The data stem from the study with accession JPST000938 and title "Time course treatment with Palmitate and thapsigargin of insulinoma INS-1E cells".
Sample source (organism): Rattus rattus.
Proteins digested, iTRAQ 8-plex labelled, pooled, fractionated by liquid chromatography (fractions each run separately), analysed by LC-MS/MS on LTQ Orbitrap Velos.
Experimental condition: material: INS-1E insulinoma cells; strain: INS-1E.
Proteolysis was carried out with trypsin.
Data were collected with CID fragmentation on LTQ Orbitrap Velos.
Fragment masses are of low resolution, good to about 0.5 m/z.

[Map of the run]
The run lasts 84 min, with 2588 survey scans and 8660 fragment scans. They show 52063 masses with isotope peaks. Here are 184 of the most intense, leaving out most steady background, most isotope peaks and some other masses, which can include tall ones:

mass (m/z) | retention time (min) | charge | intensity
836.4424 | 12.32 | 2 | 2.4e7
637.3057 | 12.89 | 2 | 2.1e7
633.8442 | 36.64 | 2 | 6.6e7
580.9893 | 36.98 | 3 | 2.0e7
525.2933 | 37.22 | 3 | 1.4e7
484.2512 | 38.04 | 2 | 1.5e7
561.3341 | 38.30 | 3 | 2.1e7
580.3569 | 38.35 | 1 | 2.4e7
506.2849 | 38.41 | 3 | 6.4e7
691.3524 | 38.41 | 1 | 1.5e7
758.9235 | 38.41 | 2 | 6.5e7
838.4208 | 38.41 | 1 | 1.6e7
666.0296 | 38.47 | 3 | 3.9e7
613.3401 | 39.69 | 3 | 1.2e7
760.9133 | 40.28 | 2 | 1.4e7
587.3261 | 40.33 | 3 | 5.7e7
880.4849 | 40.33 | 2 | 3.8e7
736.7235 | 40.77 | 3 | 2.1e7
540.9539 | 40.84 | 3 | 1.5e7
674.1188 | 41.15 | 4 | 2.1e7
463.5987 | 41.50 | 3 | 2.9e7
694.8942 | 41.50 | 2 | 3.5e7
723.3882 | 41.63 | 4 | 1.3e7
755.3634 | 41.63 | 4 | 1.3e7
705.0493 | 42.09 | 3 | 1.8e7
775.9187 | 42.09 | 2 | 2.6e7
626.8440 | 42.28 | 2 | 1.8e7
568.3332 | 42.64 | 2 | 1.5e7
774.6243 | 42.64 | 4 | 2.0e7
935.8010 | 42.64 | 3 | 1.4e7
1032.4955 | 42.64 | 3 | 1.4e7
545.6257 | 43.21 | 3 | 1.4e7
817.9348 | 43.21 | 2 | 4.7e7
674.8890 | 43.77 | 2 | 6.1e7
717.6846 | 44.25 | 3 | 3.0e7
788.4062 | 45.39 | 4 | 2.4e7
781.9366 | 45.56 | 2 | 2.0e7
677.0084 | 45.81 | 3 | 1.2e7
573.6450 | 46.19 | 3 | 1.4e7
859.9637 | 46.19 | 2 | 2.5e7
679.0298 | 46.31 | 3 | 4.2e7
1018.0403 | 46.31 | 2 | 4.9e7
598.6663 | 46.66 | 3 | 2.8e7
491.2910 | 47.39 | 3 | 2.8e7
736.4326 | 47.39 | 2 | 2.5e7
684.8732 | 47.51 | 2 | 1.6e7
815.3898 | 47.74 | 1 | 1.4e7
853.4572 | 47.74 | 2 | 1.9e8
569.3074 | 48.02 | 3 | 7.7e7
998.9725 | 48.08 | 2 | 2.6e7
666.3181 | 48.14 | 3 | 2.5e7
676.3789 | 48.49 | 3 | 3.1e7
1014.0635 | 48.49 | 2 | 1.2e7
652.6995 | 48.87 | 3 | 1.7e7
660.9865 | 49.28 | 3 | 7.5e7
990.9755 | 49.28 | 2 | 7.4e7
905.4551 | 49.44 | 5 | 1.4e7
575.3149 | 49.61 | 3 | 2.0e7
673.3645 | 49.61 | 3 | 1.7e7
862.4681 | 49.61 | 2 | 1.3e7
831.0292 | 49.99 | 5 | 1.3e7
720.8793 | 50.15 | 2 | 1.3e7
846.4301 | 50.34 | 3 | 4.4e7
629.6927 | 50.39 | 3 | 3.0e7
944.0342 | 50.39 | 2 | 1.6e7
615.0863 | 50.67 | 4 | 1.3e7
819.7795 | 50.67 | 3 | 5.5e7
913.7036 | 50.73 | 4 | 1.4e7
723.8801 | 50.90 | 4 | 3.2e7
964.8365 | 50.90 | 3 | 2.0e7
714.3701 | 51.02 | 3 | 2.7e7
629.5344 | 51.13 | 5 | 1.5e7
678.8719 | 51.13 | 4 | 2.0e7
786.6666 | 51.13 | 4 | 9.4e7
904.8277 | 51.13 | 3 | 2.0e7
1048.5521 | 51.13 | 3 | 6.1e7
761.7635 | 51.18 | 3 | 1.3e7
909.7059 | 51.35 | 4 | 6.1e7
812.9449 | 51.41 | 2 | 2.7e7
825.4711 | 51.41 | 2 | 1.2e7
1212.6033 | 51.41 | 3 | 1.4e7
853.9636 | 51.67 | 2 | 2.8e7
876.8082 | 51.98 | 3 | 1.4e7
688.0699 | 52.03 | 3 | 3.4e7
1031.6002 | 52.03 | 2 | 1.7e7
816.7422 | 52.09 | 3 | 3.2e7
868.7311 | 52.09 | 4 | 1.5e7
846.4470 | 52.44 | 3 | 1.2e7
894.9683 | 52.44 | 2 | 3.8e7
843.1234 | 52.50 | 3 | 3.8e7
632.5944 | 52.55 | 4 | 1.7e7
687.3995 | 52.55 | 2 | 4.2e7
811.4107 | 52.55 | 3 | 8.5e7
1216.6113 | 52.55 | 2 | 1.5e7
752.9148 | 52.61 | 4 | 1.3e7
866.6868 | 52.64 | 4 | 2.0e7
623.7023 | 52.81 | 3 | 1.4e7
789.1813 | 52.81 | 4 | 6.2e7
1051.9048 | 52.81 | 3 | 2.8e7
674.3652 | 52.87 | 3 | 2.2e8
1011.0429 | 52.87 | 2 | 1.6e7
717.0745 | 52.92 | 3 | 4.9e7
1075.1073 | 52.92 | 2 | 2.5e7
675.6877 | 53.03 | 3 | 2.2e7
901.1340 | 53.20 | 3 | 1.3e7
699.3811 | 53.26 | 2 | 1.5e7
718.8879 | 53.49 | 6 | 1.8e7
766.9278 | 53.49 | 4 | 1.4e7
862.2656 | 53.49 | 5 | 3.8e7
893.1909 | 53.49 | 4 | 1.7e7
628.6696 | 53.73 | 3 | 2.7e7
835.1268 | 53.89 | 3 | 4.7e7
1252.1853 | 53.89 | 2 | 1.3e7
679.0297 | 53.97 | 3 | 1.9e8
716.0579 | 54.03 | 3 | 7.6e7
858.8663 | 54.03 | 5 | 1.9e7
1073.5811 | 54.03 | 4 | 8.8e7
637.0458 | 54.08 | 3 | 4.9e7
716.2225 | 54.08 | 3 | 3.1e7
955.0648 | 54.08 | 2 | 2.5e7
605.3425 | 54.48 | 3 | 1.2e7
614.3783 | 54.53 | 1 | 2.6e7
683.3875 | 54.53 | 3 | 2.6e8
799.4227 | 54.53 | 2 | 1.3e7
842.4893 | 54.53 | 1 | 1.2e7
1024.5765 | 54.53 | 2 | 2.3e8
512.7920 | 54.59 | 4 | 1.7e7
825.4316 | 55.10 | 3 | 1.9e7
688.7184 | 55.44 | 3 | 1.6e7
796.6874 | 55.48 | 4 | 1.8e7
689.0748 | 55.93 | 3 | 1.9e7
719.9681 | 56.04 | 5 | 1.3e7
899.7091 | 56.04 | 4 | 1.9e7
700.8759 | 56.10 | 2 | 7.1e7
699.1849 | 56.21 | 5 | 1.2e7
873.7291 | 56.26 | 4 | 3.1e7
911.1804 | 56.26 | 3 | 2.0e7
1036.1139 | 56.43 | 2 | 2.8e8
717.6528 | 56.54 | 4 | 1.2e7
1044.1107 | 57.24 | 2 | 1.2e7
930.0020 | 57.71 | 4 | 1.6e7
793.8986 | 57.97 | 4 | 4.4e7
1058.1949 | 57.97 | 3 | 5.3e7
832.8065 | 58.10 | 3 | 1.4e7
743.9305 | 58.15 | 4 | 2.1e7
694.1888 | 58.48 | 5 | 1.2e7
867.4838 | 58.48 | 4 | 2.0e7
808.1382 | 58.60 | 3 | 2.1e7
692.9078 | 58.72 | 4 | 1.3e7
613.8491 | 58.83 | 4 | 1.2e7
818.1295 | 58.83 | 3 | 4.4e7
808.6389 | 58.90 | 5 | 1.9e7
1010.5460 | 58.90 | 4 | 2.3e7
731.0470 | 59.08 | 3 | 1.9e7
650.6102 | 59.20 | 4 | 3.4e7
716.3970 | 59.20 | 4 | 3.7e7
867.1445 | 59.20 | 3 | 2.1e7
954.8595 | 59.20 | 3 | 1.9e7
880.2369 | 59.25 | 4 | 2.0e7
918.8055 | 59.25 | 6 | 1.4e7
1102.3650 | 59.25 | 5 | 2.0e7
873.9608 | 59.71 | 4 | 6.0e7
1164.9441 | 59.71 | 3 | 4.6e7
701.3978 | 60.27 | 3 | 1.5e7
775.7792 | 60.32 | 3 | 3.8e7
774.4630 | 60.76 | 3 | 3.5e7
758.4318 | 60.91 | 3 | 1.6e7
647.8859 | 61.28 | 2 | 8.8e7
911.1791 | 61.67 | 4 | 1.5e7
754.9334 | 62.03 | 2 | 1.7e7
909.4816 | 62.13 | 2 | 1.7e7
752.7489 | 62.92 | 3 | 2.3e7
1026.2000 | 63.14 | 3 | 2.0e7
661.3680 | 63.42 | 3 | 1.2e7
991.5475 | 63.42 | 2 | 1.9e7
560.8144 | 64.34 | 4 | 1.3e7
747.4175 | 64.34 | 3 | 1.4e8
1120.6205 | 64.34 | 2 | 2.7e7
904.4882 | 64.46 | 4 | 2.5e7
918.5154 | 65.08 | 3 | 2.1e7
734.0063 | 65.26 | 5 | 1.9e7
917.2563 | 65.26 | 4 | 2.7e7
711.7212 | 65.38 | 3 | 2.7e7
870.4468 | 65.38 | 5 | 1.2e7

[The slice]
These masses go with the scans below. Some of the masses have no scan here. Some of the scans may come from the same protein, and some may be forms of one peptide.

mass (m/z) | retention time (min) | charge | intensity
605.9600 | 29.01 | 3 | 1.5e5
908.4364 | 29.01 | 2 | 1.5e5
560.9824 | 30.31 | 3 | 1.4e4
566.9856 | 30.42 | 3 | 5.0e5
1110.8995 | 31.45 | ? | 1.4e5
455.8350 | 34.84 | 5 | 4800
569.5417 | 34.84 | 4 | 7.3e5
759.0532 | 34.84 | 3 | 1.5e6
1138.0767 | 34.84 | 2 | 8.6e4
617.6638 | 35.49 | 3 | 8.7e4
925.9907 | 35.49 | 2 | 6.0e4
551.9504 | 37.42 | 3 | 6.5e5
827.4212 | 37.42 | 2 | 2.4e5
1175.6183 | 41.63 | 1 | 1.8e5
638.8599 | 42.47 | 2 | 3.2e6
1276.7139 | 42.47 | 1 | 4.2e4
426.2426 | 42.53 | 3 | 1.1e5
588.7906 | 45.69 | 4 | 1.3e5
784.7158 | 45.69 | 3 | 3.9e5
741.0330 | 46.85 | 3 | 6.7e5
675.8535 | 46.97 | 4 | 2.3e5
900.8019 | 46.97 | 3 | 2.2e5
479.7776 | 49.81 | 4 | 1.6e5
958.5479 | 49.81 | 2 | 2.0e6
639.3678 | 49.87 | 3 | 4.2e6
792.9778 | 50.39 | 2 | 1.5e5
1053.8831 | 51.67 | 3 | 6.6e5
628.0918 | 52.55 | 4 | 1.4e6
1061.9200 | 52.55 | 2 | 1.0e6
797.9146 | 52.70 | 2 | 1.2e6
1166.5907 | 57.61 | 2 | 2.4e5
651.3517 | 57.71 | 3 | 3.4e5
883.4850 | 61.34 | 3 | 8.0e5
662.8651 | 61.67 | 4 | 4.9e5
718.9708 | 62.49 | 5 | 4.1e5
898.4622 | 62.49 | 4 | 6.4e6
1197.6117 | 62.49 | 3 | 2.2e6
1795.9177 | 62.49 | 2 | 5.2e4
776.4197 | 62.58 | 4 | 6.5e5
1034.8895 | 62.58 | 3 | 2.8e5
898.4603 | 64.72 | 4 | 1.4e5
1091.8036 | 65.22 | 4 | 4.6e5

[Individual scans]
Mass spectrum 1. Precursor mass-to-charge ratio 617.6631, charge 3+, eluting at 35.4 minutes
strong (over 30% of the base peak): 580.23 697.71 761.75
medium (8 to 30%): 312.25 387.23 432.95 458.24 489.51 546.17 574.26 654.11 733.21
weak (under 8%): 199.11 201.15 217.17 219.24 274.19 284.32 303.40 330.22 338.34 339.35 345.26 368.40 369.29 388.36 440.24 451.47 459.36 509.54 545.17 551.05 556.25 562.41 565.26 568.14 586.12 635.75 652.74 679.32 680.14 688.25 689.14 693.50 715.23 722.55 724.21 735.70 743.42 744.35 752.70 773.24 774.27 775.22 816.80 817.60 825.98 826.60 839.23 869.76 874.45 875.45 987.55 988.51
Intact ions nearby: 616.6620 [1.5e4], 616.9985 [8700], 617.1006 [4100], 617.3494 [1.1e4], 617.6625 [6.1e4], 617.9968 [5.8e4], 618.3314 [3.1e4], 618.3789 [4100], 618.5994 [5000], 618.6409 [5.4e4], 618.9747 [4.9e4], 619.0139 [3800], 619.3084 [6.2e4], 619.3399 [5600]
Annotated peaks: y3²⁺ (368.40); y4²⁺ (432.95); y5²⁺ (489.51); y6²⁺ (546.17); y8²⁺ (654.11); y9²⁺ (697.71); y10²⁺ (733.21); y11²⁺ (761.75); y12²⁺ (825.98); y13²⁺ (869.76); y13³⁺ (580.23); b2 (201.15); b3 (330.22); b4 (387.23); b5 (458.24); b9 (874.45); b10 (987.55); y13-H2O³⁺ (574.26); b3-H2O (312.25); b4-H2O (369.29); b5-H2O (440.24); b4 iso1 (388.36); b5 iso1 (459.36); b9 iso1 (875.45); b10 iso1 (988.51)
Proposed peptides:
* (+42.01)-ASEGASSEIIEK(+304.21)QR - 0.99
Protein: Caspase recruitment domain family, member 6 (Card6, D3ZVT3, Rattus norvegicus)

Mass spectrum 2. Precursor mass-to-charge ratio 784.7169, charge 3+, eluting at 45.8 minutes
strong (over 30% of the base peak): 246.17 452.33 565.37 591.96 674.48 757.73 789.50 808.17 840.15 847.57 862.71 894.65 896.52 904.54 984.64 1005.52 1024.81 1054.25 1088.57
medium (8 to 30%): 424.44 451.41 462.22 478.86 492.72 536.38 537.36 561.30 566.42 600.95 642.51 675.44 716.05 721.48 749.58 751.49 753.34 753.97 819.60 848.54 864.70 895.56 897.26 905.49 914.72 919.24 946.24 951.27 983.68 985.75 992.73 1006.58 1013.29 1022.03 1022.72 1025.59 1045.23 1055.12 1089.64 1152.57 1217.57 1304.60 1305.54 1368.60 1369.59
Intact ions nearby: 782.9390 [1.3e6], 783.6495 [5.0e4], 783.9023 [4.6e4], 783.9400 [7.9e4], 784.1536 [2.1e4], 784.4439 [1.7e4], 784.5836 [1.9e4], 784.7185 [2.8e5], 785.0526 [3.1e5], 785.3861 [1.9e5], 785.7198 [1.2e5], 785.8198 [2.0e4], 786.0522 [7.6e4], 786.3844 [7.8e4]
Annotated peaks: y2 (246.17); y4 (462.22); y5 (561.30); y6 (674.48); y7 (789.50); y8 (904.54); y9 (1005.52); y10 (1152.57); y12 (1368.60); y13²⁺ (753.34); y17²⁺ (894.65); y18²⁺ (951.27); b1 (452.33); b2 (565.37); b6 (847.57); b7 (984.64); b8²⁺ (536.38); b9²⁺ (600.95); b13²⁺ (840.15); b14²⁺ (896.52); b15²⁺ (946.24); b17²⁺ (1054.25); b9-H2O²⁺ (591.96); b11-H2O²⁺ (716.05); b17-H2O²⁺ (1045.23); a6 (819.60); a1 or b6²⁺ (424.44); b2 iso1 (566.42); y6 iso1 (675.44); b6 iso1 (848.54); y8 iso1 (905.49); b7 iso1 (985.75); y9 iso1 (1006.58); y12 iso1 (1369.59)
Proposed peptides:
* (+304.21)-FLPGGAHSEM(+15.99)TDDLVTDAR - 0.99
Protein: FAD-linked sulfhydryl oxidase ALR (Gfer, Q63042, Rattus norvegicus)

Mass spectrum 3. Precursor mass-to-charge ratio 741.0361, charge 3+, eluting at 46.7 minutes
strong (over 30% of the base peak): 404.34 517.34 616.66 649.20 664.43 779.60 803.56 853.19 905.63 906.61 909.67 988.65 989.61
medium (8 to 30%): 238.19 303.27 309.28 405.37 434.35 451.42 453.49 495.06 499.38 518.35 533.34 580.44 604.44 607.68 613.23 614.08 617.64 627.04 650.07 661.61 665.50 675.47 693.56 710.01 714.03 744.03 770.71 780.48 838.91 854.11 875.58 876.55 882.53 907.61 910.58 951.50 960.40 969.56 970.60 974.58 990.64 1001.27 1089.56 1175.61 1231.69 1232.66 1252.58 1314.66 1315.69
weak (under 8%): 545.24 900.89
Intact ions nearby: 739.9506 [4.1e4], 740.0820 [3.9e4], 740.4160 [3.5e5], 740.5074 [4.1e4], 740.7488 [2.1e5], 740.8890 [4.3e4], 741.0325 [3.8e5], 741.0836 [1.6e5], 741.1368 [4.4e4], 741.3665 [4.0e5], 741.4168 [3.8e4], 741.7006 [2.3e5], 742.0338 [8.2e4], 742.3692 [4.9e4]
Annotated peaks: y2 (303.27); y3 (404.34); y4 (517.34); y5 (664.43); y7 (882.53); y8 (969.56); y12²⁺ (710.01); b1 (434.35); b2 (533.34); b3 (604.44); b4 (675.47); b5 (803.56); b7 (974.58); b8 (1089.56); b8²⁺ (545.24); b9 (1252.58); b9²⁺ (627.04); b11²⁺ (744.03); b12²⁺ (779.60); b13²⁺ (853.19); b14²⁺ (909.67); y4-H2O (499.38); b10-H2O²⁺ (661.61); y3 iso1 (405.37); y4 iso1 (518.35); y5 iso1 (665.50); y8 iso1 (970.60)
Proposed peptides:
* (+304.21)-EVAAQGNDYSM(+15.99)AFLTQR - 0.90
Protein: E1A-binding protein p400 (Ep400, A0A0G2JU09, Rattus norvegicus)

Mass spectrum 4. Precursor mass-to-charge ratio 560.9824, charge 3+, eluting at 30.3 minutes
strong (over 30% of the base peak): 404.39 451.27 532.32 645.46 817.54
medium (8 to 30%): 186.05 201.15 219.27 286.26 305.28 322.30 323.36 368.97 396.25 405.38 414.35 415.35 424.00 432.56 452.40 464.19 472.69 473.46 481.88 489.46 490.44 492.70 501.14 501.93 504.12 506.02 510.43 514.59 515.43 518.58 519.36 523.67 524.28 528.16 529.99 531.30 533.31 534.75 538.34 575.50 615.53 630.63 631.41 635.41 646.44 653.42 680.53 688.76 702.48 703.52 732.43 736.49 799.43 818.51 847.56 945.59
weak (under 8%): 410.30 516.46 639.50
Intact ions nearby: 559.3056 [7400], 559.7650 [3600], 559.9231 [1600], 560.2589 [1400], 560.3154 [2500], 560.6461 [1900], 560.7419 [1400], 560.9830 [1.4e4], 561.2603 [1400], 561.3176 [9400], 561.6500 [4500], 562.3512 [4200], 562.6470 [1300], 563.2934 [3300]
Annotated peaks: y1 (451.27); y2 (538.34); y3 (653.42); y4 (736.49); y6²⁺ (490.44); y8²⁺ (575.50); y9²⁺ (639.50); b1 (404.39); b2 (532.32); b3 (645.46); b4 (702.48); b5 (817.54); b6 (945.59); y3-H2O (635.41); b1 iso1 (405.38); y1 iso1 (452.40); b2 iso1 (533.31); b3 iso1 (646.44); b4 iso1 (703.52); b5 iso1 (818.51)
Proposed peptides:
* (+304.21)-VQLGDQT(-18.01)DSK(+304.21) - 0.65
* (+304.21)-VQLGDQTD(-18.01)SK(+304.21) - 0.25
Localization is not certain.
Protein: Midasin (Mdn1, A0A0G2K9L9, Rattus norvegicus)

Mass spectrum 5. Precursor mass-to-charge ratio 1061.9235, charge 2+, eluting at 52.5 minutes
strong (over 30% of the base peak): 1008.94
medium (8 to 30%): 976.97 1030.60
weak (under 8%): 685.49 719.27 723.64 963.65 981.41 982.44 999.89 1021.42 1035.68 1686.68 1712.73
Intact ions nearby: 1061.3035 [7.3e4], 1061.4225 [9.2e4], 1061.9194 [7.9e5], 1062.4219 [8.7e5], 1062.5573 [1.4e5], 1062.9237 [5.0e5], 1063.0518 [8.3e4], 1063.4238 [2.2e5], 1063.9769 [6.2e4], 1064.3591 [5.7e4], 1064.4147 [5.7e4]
Annotated peaks: none
Proposed peptides: unassigned

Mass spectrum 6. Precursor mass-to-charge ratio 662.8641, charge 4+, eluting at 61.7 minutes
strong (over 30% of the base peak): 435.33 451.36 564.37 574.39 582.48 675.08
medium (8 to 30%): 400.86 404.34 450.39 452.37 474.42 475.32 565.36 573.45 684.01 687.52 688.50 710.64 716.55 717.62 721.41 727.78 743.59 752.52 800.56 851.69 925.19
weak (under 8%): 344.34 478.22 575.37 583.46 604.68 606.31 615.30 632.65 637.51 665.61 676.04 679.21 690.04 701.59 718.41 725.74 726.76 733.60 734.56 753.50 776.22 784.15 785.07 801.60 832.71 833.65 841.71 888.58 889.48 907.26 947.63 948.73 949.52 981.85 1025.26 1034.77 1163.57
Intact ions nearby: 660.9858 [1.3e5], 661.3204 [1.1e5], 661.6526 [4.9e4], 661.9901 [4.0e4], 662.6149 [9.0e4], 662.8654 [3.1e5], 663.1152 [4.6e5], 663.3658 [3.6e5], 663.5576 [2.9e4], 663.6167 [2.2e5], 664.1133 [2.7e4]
Annotated peaks: y1 (451.36); y2 (564.37); y3 (665.61); y4 (752.52); y11²⁺ (743.59); y13²⁺ (851.69); y14²⁺ (925.19); b1 (404.34); b2 (475.32); b3 (574.39); b4 (687.52); b5 (800.56); b5²⁺ (400.86); b6 (947.63); b6²⁺ (474.42); b8²⁺ (582.48); b10²⁺ (675.08); b11²⁺ (710.64); y1 iso1 (452.37); y2 iso1 (565.36); b3 iso1 (575.37); b4 iso1 (688.50); y4 iso1 (753.50); b5 iso1 (801.60); b6 iso1 (948.73)
Proposed peptides:
* (+304.21)-VAVLLM(+15.99)DTQGAFDSQSTIK(+304.21) - 0.99
Protein: Atlastin GTPase 2 (Atl2, A0ABK0L7Q4, Rattus norvegicus)

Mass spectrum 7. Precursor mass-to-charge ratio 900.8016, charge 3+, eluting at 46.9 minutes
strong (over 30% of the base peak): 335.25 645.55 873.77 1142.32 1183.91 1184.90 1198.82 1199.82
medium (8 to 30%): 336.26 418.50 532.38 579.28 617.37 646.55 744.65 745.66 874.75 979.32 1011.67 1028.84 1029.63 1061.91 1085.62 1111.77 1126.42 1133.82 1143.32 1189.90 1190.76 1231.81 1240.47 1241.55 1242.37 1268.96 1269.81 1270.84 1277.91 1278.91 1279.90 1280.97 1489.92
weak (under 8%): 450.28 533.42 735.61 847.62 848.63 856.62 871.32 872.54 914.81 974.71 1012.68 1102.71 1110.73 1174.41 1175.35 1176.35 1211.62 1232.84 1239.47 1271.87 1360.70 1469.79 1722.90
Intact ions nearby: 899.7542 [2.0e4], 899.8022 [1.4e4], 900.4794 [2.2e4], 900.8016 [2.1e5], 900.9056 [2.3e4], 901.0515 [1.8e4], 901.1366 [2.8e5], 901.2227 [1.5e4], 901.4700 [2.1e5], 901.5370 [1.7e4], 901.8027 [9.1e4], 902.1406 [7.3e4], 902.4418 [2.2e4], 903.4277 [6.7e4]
Annotated peaks: y2 (335.25); y3 (450.28); y4 (579.28); y5 (1011.67); y6 (1110.73); y7 (1211.62); y9 (1469.79); y9²⁺ (735.61); y12²⁺ (914.81); y13²⁺ (979.32); y14²⁺ (1028.84); y16²⁺ (1142.32); b1 (418.50); b2 (532.38); b3 (645.55); b4 (744.65); b5 (873.77); b6 (974.71); b7 (1102.71); b8 (1231.81); b9 (1360.70); b10 (1489.92); b13²⁺ (1061.91); b14²⁺ (1126.42); b15²⁺ (1183.91); b5-NH3 (856.62); b2 iso1 (533.42); b3 iso1 (646.55); b5 iso1 (874.75); y5 iso1 (1012.68); b8 iso1 (1232.84)
Proposed peptides:
* (+304.21)-LNIVETQEEETVK(+304.21)EDC(+57.02)R - 0.99
Protein: cGMP-inhibited 3',5'-cyclic phosphodiesterase 3B (Pde3b, Q63085, Rattus norvegicus)

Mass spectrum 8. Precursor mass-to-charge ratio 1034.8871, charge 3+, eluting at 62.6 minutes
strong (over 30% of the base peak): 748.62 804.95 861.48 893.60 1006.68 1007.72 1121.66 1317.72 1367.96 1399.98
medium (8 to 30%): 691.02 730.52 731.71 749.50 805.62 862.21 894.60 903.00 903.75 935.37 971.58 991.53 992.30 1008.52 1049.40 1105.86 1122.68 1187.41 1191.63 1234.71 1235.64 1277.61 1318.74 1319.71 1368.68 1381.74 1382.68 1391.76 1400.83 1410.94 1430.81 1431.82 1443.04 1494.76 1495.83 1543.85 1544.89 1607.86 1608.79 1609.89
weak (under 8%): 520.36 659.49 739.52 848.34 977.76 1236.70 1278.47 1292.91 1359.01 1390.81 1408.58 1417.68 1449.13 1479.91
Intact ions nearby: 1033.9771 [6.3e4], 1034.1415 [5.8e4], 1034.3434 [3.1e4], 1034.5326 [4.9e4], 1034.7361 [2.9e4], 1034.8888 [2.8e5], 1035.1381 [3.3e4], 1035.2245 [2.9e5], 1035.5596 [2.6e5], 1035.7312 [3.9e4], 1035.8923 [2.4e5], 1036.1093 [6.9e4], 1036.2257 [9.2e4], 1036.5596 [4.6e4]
Annotated peaks: y5 (659.49); y6 (730.52); y7 (893.60); y8 (1006.68); y9 (1121.66); y10 (1234.71); y11 (1381.74); y12 (1494.76); y13 (1607.86); b2 (520.36); b9²⁺ (691.02); b10 (1495.83); b12²⁺ (861.48); b13²⁺ (935.37); b14²⁺ (991.53); b15²⁺ (1049.40); b16²⁺ (1105.86); b17²⁺ (1187.41); b21²⁺ (1408.58); y6 iso1 (731.71); y7 iso1 (894.60); y8 iso1 (1007.72); y9 iso1 (1122.68); y10 iso1 (1235.64); y11 iso1 (1382.68); y13 iso1 (1608.79)
Proposed peptides:
* (+304.21)-SQGK(+304.21)GAGGEDLIM(+15.99)LDIYAIEELR - 0.99
Protein: Alanine--tRNA ligase, cytoplasmic (Aars1, P50475, Rattus norvegicus)

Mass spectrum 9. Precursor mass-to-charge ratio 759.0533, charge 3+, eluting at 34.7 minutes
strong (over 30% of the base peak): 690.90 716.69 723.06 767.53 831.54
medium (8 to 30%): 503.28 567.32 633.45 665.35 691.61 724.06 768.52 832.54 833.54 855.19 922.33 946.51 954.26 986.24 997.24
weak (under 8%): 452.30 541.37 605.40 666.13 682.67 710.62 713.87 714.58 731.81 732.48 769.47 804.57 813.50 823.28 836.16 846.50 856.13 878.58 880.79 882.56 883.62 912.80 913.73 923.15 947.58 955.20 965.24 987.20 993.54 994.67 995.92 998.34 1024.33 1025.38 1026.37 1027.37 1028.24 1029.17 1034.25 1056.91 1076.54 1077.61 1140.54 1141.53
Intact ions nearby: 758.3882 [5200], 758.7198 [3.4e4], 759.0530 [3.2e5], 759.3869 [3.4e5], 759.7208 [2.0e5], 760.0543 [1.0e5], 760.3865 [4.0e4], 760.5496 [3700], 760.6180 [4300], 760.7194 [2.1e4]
Annotated peaks: y5 (605.40); y7 (831.54); y8 (946.51); y11²⁺ (804.57); y12²⁺ (855.19); b1 (452.30); b2 (567.32); b6²⁺ (665.35); b7²⁺ (723.06); y7 iso1 (832.54); y8 iso1 (947.58)
Proposed peptides:
* (+304.21)-M(+15.99)DTNK(+304.21)DDPELM(+15.99)LGR - 0.90
Protein: Serine/threonine-protein kinase mTOR (Mtor, P42346, Rattus norvegicus)

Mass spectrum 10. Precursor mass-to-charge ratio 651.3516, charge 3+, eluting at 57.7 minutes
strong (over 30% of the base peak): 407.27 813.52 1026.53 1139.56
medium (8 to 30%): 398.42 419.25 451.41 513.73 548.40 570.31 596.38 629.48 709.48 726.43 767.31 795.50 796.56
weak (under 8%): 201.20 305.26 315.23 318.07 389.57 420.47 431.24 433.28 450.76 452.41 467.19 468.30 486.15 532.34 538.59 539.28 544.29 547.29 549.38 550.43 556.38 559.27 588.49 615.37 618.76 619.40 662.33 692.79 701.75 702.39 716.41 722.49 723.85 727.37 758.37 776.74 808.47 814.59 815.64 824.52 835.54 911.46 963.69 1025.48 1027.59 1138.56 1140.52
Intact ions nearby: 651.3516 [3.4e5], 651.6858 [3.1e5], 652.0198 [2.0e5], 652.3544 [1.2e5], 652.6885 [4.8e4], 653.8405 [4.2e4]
Annotated peaks: y3 (419.25); y4 (532.34); y5 (629.48); y5²⁺ (315.23); y6 (716.41); y7 (813.52); y7²⁺ (407.27); b1 (468.30); b2 (596.38); b3 (709.48); b5 (911.46); b6 (1026.53); b6²⁺ (513.73); b7 (1139.56); b9²⁺ (662.33); b11²⁺ (767.31); y2-NH3 (305.26); y7-H2O (795.50); y7-H2O²⁺ (398.42); y7 iso1 (814.59); b6 iso1 (1027.59); b7 iso1 (1140.52)
Proposed peptides:
* (+304.21)-YQLSDDLPSPLPFR - 0.99
Protein: AP-4 complex subunit mu-1 (Ap4m1, Q2PWT8, Rattus norvegicus)

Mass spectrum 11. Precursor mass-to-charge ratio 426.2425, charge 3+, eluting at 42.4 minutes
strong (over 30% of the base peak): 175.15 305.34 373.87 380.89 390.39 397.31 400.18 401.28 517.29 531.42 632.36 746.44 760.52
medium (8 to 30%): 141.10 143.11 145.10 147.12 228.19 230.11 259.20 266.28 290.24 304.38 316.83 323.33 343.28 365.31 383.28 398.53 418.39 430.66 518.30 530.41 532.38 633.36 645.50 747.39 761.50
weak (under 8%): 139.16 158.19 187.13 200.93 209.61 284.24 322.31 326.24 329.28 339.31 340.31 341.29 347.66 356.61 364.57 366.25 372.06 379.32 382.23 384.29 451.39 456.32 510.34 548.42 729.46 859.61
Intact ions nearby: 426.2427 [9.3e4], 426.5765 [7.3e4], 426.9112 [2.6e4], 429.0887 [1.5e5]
Annotated peaks: y1 (175.15); y2 (290.24); y4 (517.29); y4²⁺ (259.20); y5 (632.36); y5²⁺ (316.83); y6 (746.44); y6²⁺ (373.87); b1 (418.39); b2 (531.42); b2²⁺ (266.28); b3 (645.50); b3²⁺ (323.33); b4 (760.52); b4²⁺ (380.89); b5 (859.61); y1-NH3 (158.19); a1 (390.39); b5²⁺ or y7²⁺ (430.66); y4 iso1 (518.30); b2 iso1 (532.38); y5 iso1 (633.36); y6 iso1 (747.39); b4 iso1 (761.50)
Proposed peptides:
* (+304.21)-ILNDVQDR - 0.99
Protein: Spliceosome RNA helicase Ddx39b (Ddx39b, Q63413, Rattus norvegicus) (or a close relative)

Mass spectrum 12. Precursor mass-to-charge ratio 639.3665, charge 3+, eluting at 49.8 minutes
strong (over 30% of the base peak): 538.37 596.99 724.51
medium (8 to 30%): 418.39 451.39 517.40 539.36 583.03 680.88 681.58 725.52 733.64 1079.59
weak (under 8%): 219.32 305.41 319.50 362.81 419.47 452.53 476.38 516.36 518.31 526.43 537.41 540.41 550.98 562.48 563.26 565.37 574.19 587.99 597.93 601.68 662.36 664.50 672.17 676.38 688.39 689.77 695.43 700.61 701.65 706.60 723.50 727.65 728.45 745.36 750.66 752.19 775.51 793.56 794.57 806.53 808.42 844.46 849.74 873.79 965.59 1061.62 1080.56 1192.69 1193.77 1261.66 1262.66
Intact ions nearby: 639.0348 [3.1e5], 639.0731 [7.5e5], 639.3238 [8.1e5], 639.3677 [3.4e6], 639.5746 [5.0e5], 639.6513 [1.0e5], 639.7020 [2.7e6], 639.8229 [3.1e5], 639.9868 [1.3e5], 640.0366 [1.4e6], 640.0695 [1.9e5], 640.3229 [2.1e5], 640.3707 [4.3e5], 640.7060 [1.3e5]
Annotated peaks: y1 (451.39); y2 (538.37); y4 (724.51); y10²⁺ (700.61); b1 (418.39); b2 (517.40); b3 (664.50); b4 (793.56); b6 (965.59); b7 (1079.59); b8 (1192.69); b8²⁺ (596.99); b11²⁺ (733.64); y4-H2O (706.60); b8-H2O²⁺ (587.99); b9-H2O (1261.66); b10-H2O²⁺ (680.88); b1 iso1 (419.47); y1 iso1 (452.53); b2 iso1 (518.31); y2 iso1 (539.36); y4 iso1 (725.52); b4 iso1 (794.57); b7 iso1 (1080.56); b8 iso1 (1193.77); b9-H2O iso1 (1262.66)
Proposed peptides:
* (+304.21)-IVFEDGNISVSK(+304.21) - 0.99
Protein: Dihydropyrimidinase-related protein 1 (Crmp1, Q62950, Rattus norvegicus)

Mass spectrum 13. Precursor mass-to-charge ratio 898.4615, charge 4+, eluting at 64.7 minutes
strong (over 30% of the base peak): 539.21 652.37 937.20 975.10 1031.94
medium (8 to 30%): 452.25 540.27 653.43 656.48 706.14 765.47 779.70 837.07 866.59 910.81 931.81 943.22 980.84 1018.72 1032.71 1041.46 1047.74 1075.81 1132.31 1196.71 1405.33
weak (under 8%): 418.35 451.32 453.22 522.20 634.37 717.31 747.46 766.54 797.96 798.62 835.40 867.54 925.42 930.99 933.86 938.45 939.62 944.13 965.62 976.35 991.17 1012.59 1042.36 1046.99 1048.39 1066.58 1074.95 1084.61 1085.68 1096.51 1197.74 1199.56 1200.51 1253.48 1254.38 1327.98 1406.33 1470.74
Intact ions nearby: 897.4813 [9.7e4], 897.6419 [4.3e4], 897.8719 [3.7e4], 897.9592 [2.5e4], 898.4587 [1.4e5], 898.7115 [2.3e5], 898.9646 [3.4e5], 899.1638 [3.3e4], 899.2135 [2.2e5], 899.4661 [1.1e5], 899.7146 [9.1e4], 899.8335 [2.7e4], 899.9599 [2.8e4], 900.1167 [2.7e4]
Annotated peaks: y3 (452.25); y4 (539.21); y5 (652.37); y6 (765.47); y7 (866.59); y9 (1084.61); y10 (1199.56); b1 (418.35); b6²⁺ (656.48); b7²⁺ (706.14); b8²⁺ (779.70); b9²⁺ (837.07); b10²⁺ (910.81); b11²⁺ (975.10); b12²⁺ (1031.94); b14²⁺ (1132.31); b15²⁺ (1196.71); b16²⁺ (1254.38); y5-H2O (634.37); y6-H2O (747.46); y3 iso1 (453.22); y4 iso1 (540.27); y5 iso1 (653.43); y6 iso1 (766.54); y7 iso1 (867.54); y9 iso1 (1085.68); y10 iso1 (1200.51)
Proposed peptides:
* (+304.21)-IAENFK(+304.21)VFDFELSNEDM(+15.99)ATLLSYNR - 0.99
Protein: Aldo-keto reductase family 1 member B1 (Akr1b1, P07943, Rattus norvegicus)

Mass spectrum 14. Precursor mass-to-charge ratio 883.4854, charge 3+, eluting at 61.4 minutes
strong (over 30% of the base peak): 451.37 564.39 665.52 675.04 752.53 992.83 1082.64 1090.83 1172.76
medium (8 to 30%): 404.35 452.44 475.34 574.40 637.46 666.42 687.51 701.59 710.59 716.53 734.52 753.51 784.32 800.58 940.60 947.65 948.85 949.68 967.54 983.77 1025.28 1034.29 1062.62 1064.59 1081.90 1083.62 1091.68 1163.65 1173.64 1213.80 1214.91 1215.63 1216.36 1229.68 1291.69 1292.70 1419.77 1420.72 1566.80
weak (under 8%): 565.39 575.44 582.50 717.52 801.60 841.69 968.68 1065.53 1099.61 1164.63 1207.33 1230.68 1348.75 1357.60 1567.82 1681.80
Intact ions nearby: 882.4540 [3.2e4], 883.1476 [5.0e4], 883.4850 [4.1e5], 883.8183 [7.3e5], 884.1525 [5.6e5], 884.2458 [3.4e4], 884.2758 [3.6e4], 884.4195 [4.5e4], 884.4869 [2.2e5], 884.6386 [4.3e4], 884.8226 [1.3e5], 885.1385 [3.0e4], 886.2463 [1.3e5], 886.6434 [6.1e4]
Same neutral mass as scan 6, at another charge and at about the same time. Shared peaks include scan 6's b6, b8²⁺, b10²⁺, b11²⁺, y1, y2, y3 and y4.
Annotated peaks: y1 (451.37); y2 (564.39); y3 (665.52); y4 (752.53); y6 (967.54); y7 (1082.64); y8 (1229.68); b1 (404.35); b2 (475.34); b3 (574.40); b4 (687.51); b5 (800.58); b6 (947.65); b7 (1062.62); b8 (1163.65); b8²⁺ (582.50); b9 (1291.69); b10 (1348.75); b10²⁺ (675.04); b11 (1419.77); b11²⁺ (710.59); b12 (1566.80); b12²⁺ (784.32); b13 (1681.80); b13²⁺ (841.69); b16²⁺ (992.83); b18²⁺ (1099.61); y7-H2O (1064.59); b9-H2O²⁺ (637.46); b11-H2O²⁺ (701.59); b16-H2O²⁺ (983.77); b17-H2O²⁺ (1034.29); b18-H2O²⁺ (1090.83); y4-H2O or y11-H2O²⁺ (734.52); y1 iso1 (452.44); y2 iso1 (565.39); b3 iso1 (575.44); y3 iso1 (666.42); y4 iso1 (753.51); b5 iso1 (801.60); y6 iso1 (968.68); y7-H2O iso1 (1065.53); y7 iso1 (1083.62); b8 iso1 (1164.63); y8 iso1 (1230.68); b9 iso1 (1292.70); b11 iso1 (1420.72); b12 iso1 (1567.82)
Proposed peptides:
* (+304.21)-VAVLLM(+15.99)DTQGAFDSQSTIK(+304.21) - 0.99
Protein: Atlastin GTPase 2 (Atl2, A0ABK0L7Q4, Rattus norvegicus)

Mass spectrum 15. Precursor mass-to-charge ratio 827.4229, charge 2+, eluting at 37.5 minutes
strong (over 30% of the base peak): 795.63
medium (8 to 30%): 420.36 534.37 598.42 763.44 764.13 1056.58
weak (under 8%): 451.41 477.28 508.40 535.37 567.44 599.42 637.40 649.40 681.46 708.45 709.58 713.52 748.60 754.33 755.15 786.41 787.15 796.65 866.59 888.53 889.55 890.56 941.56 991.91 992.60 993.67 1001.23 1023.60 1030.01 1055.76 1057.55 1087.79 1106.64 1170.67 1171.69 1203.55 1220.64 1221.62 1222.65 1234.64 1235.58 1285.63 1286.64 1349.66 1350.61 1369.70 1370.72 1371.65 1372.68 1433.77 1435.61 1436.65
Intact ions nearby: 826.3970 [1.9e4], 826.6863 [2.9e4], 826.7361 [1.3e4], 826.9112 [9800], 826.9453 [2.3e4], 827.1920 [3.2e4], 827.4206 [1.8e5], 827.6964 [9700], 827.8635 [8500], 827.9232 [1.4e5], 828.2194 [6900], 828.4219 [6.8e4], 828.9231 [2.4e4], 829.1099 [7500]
Annotated peaks: y1 (451.41); y2 (598.42); y7 (1234.64); b1 (420.36); b3 (681.46); b5 (941.56); b6 (1056.58); y2 iso1 (599.42); b6 iso1 (1057.55); y7 iso1 (1235.58)
Proposed peptides:
* (+304.21)-DFNM(+15.99)IDM(+15.99)K(+304.21) - 0.90
Protein: DNA-directed RNA polymerase I subunit RPA1 (Polr1a, O54889, Rattus norvegicus)

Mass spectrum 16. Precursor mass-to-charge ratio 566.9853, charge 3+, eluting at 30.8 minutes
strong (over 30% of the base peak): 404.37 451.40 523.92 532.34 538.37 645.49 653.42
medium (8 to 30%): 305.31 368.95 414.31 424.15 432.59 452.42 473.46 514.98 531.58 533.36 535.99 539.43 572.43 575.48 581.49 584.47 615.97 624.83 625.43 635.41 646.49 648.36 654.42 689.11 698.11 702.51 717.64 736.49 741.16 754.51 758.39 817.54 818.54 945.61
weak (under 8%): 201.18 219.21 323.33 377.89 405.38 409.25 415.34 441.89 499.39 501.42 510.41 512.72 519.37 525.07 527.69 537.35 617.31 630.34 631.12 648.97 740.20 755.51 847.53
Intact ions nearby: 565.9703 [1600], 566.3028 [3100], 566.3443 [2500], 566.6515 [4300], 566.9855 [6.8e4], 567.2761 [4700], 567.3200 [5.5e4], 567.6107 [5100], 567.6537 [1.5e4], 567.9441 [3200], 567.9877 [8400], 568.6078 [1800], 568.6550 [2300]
Annotated peaks: y1 (451.40); y2 (538.37); y3 (653.42); y4 (754.51); y4²⁺ (377.89); y5²⁺ (441.89); y6²⁺ (499.39); y8²⁺ (584.47); y9²⁺ (648.36); b1 (404.37); b2 (532.34); b3 (645.49); b4 (702.51); b5 (817.54); b5²⁺ (409.25); b6 (945.61); b6²⁺ (473.46); b7²⁺ (523.92); b8²⁺ (581.49); b9²⁺ (624.83); y3-H2O (635.41); y4-H2O (736.49); y8-H2O²⁺ (575.48); b7-H2O²⁺ (514.98); b8-H2O²⁺ (572.43); b9-H2O²⁺ (615.97); b1 iso1 (405.38); y1 iso1 (452.42); b2 iso1 (533.36); y2 iso1 (539.43); b3 iso1 (646.49); y3 iso1 (654.42); y4 iso1 (755.51); b5 iso1 (818.54)
Proposed peptides:
* (+304.21)-VQLGDQTDSK(+304.21) - 0.99
Protein: Midasin (Mdn1, A0A0G2K9L9, Rattus norvegicus)

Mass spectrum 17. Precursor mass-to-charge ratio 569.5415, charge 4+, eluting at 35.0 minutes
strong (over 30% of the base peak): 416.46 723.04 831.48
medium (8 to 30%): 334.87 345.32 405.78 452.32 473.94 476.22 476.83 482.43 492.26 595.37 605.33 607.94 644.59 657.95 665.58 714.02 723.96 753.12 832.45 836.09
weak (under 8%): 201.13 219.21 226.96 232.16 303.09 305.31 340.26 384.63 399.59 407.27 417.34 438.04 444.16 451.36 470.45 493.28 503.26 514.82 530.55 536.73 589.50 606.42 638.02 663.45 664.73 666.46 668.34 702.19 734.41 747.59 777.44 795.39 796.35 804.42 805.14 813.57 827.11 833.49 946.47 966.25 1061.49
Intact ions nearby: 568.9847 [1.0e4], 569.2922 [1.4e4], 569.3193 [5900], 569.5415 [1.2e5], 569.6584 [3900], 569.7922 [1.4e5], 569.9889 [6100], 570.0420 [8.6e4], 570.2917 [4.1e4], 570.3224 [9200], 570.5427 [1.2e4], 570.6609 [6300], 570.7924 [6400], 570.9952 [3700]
Same neutral mass as scan 9, in a different charge state and at about the same time. Recurring here: that scan's b1, b6²⁺, b7²⁺, y5, y7, y8 and y11²⁺.
Annotated peaks: y2 (232.16); y3 (345.32); y4 (492.26); y5 (605.33); y6 (734.41); y7 (831.48); y7²⁺ (416.46); y8 (946.47); y8²⁺ (473.94); y9 (1061.49); y10²⁺ (747.59); y11²⁺ (804.42); b1 (452.32); b3 (668.34); b3²⁺ (334.87); b5²⁺ (607.94); b6²⁺ (665.58); b7²⁺ (723.04); b9²⁺ (836.09); b11²⁺ (966.25); b7-H2O²⁺ (714.02); y4 iso1 (493.28); y5 iso1 (606.42); y7 iso1 (832.45)
Proposed peptides:
* (+304.21)-M(+15.99)DTNK(+304.21)DDPELM(+15.99)LGR - 0.99
Protein: Serine/threonine-protein kinase mTOR (Mtor, P42346, Rattus norvegicus)

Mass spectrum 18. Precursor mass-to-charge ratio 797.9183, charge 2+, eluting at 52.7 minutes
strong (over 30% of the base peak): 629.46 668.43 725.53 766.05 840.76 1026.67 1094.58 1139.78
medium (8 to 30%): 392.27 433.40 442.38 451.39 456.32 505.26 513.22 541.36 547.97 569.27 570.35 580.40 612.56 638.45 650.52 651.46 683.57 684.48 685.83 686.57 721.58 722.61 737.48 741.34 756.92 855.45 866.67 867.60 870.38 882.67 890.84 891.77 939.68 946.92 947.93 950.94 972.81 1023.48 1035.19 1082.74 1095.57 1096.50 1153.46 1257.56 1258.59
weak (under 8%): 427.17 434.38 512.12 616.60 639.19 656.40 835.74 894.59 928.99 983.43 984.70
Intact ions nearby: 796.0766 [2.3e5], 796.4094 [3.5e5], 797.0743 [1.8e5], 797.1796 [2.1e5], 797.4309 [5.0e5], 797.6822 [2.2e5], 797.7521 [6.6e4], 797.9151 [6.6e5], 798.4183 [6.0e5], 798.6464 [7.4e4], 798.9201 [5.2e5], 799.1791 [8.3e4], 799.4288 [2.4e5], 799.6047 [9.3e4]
Annotated peaks: y4 (442.38); y6 (612.56); y7 (725.53); y8 (840.76); y9 (939.68); y10 (1026.67); y11 (1139.78); y12²⁺ (639.19); b3 (456.32); b4 (569.27); b5 (656.40); b7 (870.38); b8 (983.43); b6-H2O (737.48); a4 (541.36); b4 iso1 (570.35)
Proposed peptides:
* (+42.01)-M(+15.99)EHLSVDLVAGPLR - 0.99
Protein: Midasin (Mdn1, A0A0G2K9L9, Rattus norvegicus)

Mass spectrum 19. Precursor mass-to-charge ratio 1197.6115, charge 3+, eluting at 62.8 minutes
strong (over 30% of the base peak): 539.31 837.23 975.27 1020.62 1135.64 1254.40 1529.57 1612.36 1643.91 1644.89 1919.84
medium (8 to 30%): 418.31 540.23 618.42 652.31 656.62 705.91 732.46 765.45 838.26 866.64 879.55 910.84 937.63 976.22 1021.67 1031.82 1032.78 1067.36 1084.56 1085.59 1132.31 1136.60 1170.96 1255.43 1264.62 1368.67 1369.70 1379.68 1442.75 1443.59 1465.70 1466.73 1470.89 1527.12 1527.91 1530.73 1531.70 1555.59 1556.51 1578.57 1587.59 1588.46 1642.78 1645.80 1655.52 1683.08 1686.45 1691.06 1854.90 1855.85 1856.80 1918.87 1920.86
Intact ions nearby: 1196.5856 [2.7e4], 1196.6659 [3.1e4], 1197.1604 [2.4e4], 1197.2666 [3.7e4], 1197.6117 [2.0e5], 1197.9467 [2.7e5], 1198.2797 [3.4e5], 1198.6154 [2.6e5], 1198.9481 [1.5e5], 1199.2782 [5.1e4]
Same neutral mass as scan 13, in a different charge state, but 2 min earlier. Recurring here: scan 13's b11²⁺, b12²⁺, b14²⁺, b16²⁺, y4, y5, y6 and y9.
Annotated peaks: y4 (539.31); y5 (652.31); y6 (765.45); y8 (937.63); y9 (1084.56); y12 (1442.75); y13 (1529.57); y14 (1642.78); y16 (1918.87); y24²⁺ (1587.59); b1 (418.31); b3 (618.42); b4 (732.46); b5 (879.55); b6²⁺ (656.62); b7²⁺ (705.91); b9²⁺ (837.23); b10²⁺ (910.84); b11²⁺ (975.27); b12²⁺ (1031.82); b14²⁺ (1132.31); b16²⁺ (1254.40); b21²⁺ (1527.12); y4 iso1 (540.23); y9 iso1 (1085.59); y12 iso1 (1443.59); y13 iso1 (1530.73)
Proposed peptides:
* (+304.21)-IAENFK(+304.21)VFDFELSNEDM(+15.99)ATLLSYNR - 0.99
Protein: Aldo-keto reductase family 1 member B1 (Akr1b1, P07943, Rattus norvegicus)

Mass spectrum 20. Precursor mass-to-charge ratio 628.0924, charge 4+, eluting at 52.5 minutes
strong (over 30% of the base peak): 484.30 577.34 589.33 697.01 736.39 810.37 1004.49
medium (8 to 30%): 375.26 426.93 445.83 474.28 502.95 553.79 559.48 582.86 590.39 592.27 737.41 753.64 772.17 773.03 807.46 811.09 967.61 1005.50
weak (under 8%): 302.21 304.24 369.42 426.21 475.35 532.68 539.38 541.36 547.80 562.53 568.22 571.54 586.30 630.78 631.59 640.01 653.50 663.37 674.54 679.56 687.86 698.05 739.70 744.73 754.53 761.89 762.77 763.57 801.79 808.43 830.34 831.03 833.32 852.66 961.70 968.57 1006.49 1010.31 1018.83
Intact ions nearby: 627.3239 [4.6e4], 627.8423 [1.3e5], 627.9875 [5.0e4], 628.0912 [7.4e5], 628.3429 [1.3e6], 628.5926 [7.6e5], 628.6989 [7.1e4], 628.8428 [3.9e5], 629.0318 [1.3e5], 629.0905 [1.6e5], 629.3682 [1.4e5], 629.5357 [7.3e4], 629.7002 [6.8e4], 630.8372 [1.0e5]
Annotated peaks: y2 (304.24); y3 (375.26); y4 (474.28); y5 (589.33); y6 (736.39); y7 (807.46); y8²⁺ (445.83); y9 (1004.49); y9²⁺ (502.95); y10²⁺ (559.48); y14²⁺ (772.17); b2 (852.66); b2²⁺ (426.93); b3 (967.61); b3²⁺ (484.30); b7²⁺ (697.01); b8²⁺ (753.64); b9²⁺ (810.37); y4 iso1 (475.35); y5 iso1 (590.39); y6 iso1 (737.41); y7 iso1 (808.43); b3 iso1 (968.57); y9 iso1 (1005.50)
Proposed peptides:
* (+304.21)-K(+304.21)DDPLTNLNT(-18.01)AFDVAER - 0.85
Protein: Alpha-actinin-1 (Actn1, Q9Z1P2, Rattus norvegicus)

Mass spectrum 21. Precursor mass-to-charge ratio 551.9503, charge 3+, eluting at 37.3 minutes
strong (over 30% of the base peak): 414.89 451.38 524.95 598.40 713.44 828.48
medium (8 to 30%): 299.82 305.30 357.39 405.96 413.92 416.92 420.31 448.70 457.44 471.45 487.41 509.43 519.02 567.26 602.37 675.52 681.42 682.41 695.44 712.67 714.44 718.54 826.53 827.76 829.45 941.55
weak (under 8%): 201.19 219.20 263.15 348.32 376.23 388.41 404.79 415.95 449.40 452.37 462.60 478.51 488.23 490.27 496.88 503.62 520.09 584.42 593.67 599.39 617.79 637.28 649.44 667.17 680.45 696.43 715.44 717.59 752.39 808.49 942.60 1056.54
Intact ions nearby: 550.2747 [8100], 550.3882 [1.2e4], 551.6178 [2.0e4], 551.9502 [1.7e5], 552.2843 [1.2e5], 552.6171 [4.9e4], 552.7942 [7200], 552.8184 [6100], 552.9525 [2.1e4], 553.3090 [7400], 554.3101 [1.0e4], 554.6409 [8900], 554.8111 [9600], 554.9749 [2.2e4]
Same neutral mass as scan 15, in a different charge state and at about the same time. Shared peaks include scan 15's b1, b3, b5, b6, y1 and y2.
Annotated peaks: y1 (451.38); y2 (598.40); y2²⁺ (299.82); y3 (713.44); y3²⁺ (357.39); y4 (826.53); y4²⁺ (413.92); y5²⁺ (487.41); y7²⁺ (617.79); b1 (420.31); b2 (567.26); b3 (681.42); b4 (828.48); b4²⁺ (414.89); b5 (941.55); b5²⁺ (471.45); b6 (1056.54); b7²⁺ (602.37); y3-H2O (695.44); y4-H2O (808.49); y4-H2O²⁺ (404.79); b4-H2O²⁺ (405.96); y1 iso1 (452.37); y2 iso1 (599.39); b3 iso1 (682.41); y3 iso1 (714.44); b4 iso1 (829.45); b5 iso1 (942.60)
Proposed peptides:
* (+304.21)-DFNM(+15.99)IDM(+15.99)K(+304.21) - 0.99
Protein: DNA-directed RNA polymerase I subunit RPA1 (Polr1a, O54889, Rattus norvegicus)

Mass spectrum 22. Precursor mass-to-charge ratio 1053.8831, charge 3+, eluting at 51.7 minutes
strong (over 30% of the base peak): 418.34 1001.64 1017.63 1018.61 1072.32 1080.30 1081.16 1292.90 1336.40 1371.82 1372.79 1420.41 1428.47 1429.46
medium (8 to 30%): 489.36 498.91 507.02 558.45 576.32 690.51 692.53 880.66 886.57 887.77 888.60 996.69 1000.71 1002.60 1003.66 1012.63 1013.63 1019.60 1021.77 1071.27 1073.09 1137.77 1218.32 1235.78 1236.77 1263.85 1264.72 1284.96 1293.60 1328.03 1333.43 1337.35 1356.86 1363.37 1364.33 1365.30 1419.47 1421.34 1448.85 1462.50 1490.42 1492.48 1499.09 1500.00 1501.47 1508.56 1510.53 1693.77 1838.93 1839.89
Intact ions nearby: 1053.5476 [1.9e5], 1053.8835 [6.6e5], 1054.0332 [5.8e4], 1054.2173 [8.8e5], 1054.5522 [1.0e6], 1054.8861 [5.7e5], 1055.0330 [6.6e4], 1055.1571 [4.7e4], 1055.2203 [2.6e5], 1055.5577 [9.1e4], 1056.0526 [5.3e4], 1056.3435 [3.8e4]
Annotated peaks: none
Proposed peptides: no confident match

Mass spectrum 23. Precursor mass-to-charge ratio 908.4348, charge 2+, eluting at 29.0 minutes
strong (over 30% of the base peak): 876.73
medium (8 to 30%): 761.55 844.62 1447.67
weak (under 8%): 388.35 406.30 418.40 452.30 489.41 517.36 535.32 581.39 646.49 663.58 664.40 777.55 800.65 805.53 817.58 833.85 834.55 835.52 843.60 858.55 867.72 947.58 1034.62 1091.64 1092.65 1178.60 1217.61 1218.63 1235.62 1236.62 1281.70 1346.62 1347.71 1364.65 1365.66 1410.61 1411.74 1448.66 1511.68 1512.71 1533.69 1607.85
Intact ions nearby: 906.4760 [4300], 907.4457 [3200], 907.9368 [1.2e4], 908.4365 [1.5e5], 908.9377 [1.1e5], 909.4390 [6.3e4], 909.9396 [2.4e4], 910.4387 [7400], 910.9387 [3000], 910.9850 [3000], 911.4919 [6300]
Annotated peaks: y4 (406.30); y5 (535.32); y6 (664.40); y8 (834.55); y11 (1091.64); y13 (1235.62); y14 (1364.65); b2 (581.39); b10 (1281.70); y4-H2O (388.35); y5-H2O (517.36); y6-H2O (646.49); y14-H2O (1346.62); y8 iso1 (835.52); y11 iso1 (1092.65); y13 iso1 (1236.62); y14 iso1 (1365.66)
Proposed peptides:
* (+304.21)-M(+15.99)EGSGSLGLEESGSR - 0.99
Protein: Nuclear inhibitor of protein phosphatase 1 (Ppp1r8, A0A0G2JWS4, Rattus norvegicus)

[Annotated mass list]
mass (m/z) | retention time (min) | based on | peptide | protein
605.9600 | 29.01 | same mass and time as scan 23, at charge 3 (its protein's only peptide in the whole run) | (+304.21)-M(+15.99)EGSGSLGLEESGSR | Ppp1r8 (rests on one peptide)
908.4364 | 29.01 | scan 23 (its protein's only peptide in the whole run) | (+304.21)-M(+15.99)EGSGSLGLEESGSR | Ppp1r8 (rests on one peptide)
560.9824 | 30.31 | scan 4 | (+304.21)-VQLGDQT(-18.01)DSK(+304.21) (site uncertain) | Mdn1
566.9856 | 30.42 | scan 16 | (+304.21)-VQLGDQTDSK(+304.21) | Mdn1
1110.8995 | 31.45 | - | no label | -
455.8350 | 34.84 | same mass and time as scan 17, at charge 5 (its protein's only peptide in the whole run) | (+304.21)-M(+15.99)DTNK(+304.21)DDPELM(+15.99)LGR | Mtor (rests on one peptide)
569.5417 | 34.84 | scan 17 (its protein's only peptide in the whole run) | (+304.21)-M(+15.99)DTNK(+304.21)DDPELM(+15.99)LGR | Mtor (rests on one peptide)
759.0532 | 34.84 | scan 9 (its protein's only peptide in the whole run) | (+304.21)-M(+15.99)DTNK(+304.21)DDPELM(+15.99)LGR | Mtor (rests on one peptide)
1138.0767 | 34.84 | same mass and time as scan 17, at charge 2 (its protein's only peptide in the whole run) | (+304.21)-M(+15.99)DTNK(+304.21)DDPELM(+15.99)LGR | Mtor (rests on one peptide)
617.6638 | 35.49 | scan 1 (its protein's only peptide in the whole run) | (+42.01)-ASEGASSEIIEK(+304.21)QR | Card6 (rests on one peptide)
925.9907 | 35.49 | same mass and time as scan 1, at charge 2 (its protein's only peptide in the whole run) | (+42.01)-ASEGASSEIIEK(+304.21)QR | Card6 (rests on one peptide)
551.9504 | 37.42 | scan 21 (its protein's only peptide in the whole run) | (+304.21)-DFNM(+15.99)IDM(+15.99)K(+304.21) | Polr1a (rests on one peptide)
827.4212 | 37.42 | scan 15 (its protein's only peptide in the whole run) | (+304.21)-DFNM(+15.99)IDM(+15.99)K(+304.21) | Polr1a (rests on one peptide)
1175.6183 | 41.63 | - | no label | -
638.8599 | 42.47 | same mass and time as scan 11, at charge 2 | (+304.21)-ILNDVQDR | Ddx39b (or a close relative)
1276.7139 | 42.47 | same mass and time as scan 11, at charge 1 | (+304.21)-ILNDVQDR | Ddx39b (or a close relative)
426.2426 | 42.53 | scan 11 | (+304.21)-ILNDVQDR | Ddx39b (or a close relative)
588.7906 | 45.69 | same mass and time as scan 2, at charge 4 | (+304.21)-FLPGGAHSEM(+15.99)TDDLVTDAR | Gfer
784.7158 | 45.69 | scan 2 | (+304.21)-FLPGGAHSEM(+15.99)TDDLVTDAR | Gfer
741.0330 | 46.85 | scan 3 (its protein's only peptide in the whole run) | (+304.21)-EVAAQGNDYSM(+15.99)AFLTQR | Ep400 (rests on one peptide)
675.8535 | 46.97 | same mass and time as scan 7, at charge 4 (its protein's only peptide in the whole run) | (+304.21)-LNIVETQEEETVK(+304.21)EDC(+57.02)R | Pde3b (rests on one peptide)
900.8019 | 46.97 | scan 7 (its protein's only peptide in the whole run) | (+304.21)-LNIVETQEEETVK(+304.21)EDC(+57.02)R | Pde3b (rests on one peptide)
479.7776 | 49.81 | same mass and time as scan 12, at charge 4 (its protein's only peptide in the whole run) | (+304.21)-IVFEDGNISVSK(+304.21) | Crmp1 (rests on one peptide)
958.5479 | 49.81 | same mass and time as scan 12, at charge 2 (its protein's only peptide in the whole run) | (+304.21)-IVFEDGNISVSK(+304.21) | Crmp1 (rests on one peptide)
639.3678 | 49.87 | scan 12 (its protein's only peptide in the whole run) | (+304.21)-IVFEDGNISVSK(+304.21) | Crmp1 (rests on one peptide)
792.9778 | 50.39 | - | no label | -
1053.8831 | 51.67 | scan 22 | no label | -
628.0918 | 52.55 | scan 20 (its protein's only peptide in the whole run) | (+304.21)-K(+304.21)DDPLTNLNT(-18.01)AFDVAER | Actn1 (rests on one peptide)
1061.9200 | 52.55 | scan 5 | no label | -
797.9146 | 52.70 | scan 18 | (+42.01)-M(+15.99)EHLSVDLVAGPLR | Mdn1
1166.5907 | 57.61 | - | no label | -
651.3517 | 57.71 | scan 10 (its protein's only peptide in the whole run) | (+304.21)-YQLSDDLPSPLPFR | Ap4m1 (rests on one peptide)
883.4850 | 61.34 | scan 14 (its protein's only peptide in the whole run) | (+304.21)-VAVLLM(+15.99)DTQGAFDSQSTIK(+304.21) | Atl2 (rests on one peptide)
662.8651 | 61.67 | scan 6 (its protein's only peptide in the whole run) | (+304.21)-VAVLLM(+15.99)DTQGAFDSQSTIK(+304.21) | Atl2 (rests on one peptide)
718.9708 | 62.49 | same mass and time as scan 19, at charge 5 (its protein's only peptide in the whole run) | (+304.21)-IAENFK(+304.21)VFDFELSNEDM(+15.99)ATLLSYNR | Akr1b1 (rests on one peptide)
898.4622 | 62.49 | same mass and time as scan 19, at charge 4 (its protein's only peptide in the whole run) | (+304.21)-IAENFK(+304.21)VFDFELSNEDM(+15.99)ATLLSYNR | Akr1b1 (rests on one peptide)
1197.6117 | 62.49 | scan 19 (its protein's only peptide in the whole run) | (+304.21)-IAENFK(+304.21)VFDFELSNEDM(+15.99)ATLLSYNR | Akr1b1 (rests on one peptide)
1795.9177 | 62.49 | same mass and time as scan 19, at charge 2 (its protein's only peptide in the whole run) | (+304.21)-IAENFK(+304.21)VFDFELSNEDM(+15.99)ATLLSYNR | Akr1b1 (rests on one peptide)
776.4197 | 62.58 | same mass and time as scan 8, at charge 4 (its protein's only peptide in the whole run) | (+304.21)-SQGK(+304.21)GAGGEDLIM(+15.99)LDIYAIEELR | Aars1 (rests on one peptide)
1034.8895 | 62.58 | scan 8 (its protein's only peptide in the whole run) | (+304.21)-SQGK(+304.21)GAGGEDLIM(+15.99)LDIYAIEELR | Aars1 (rests on one peptide)
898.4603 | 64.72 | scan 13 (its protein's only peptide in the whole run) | (+304.21)-IAENFK(+304.21)VFDFELSNEDM(+15.99)ATLLSYNR | Akr1b1 (rests on one peptide)
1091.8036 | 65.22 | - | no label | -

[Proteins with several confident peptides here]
- Scans 4, 16 and 18: 2 peptides of Midasin (Mdn1, A0A0G2K9L9, Rattus norvegicus). These scans cover residues 1-14 and 358-367 of its 5589 residues.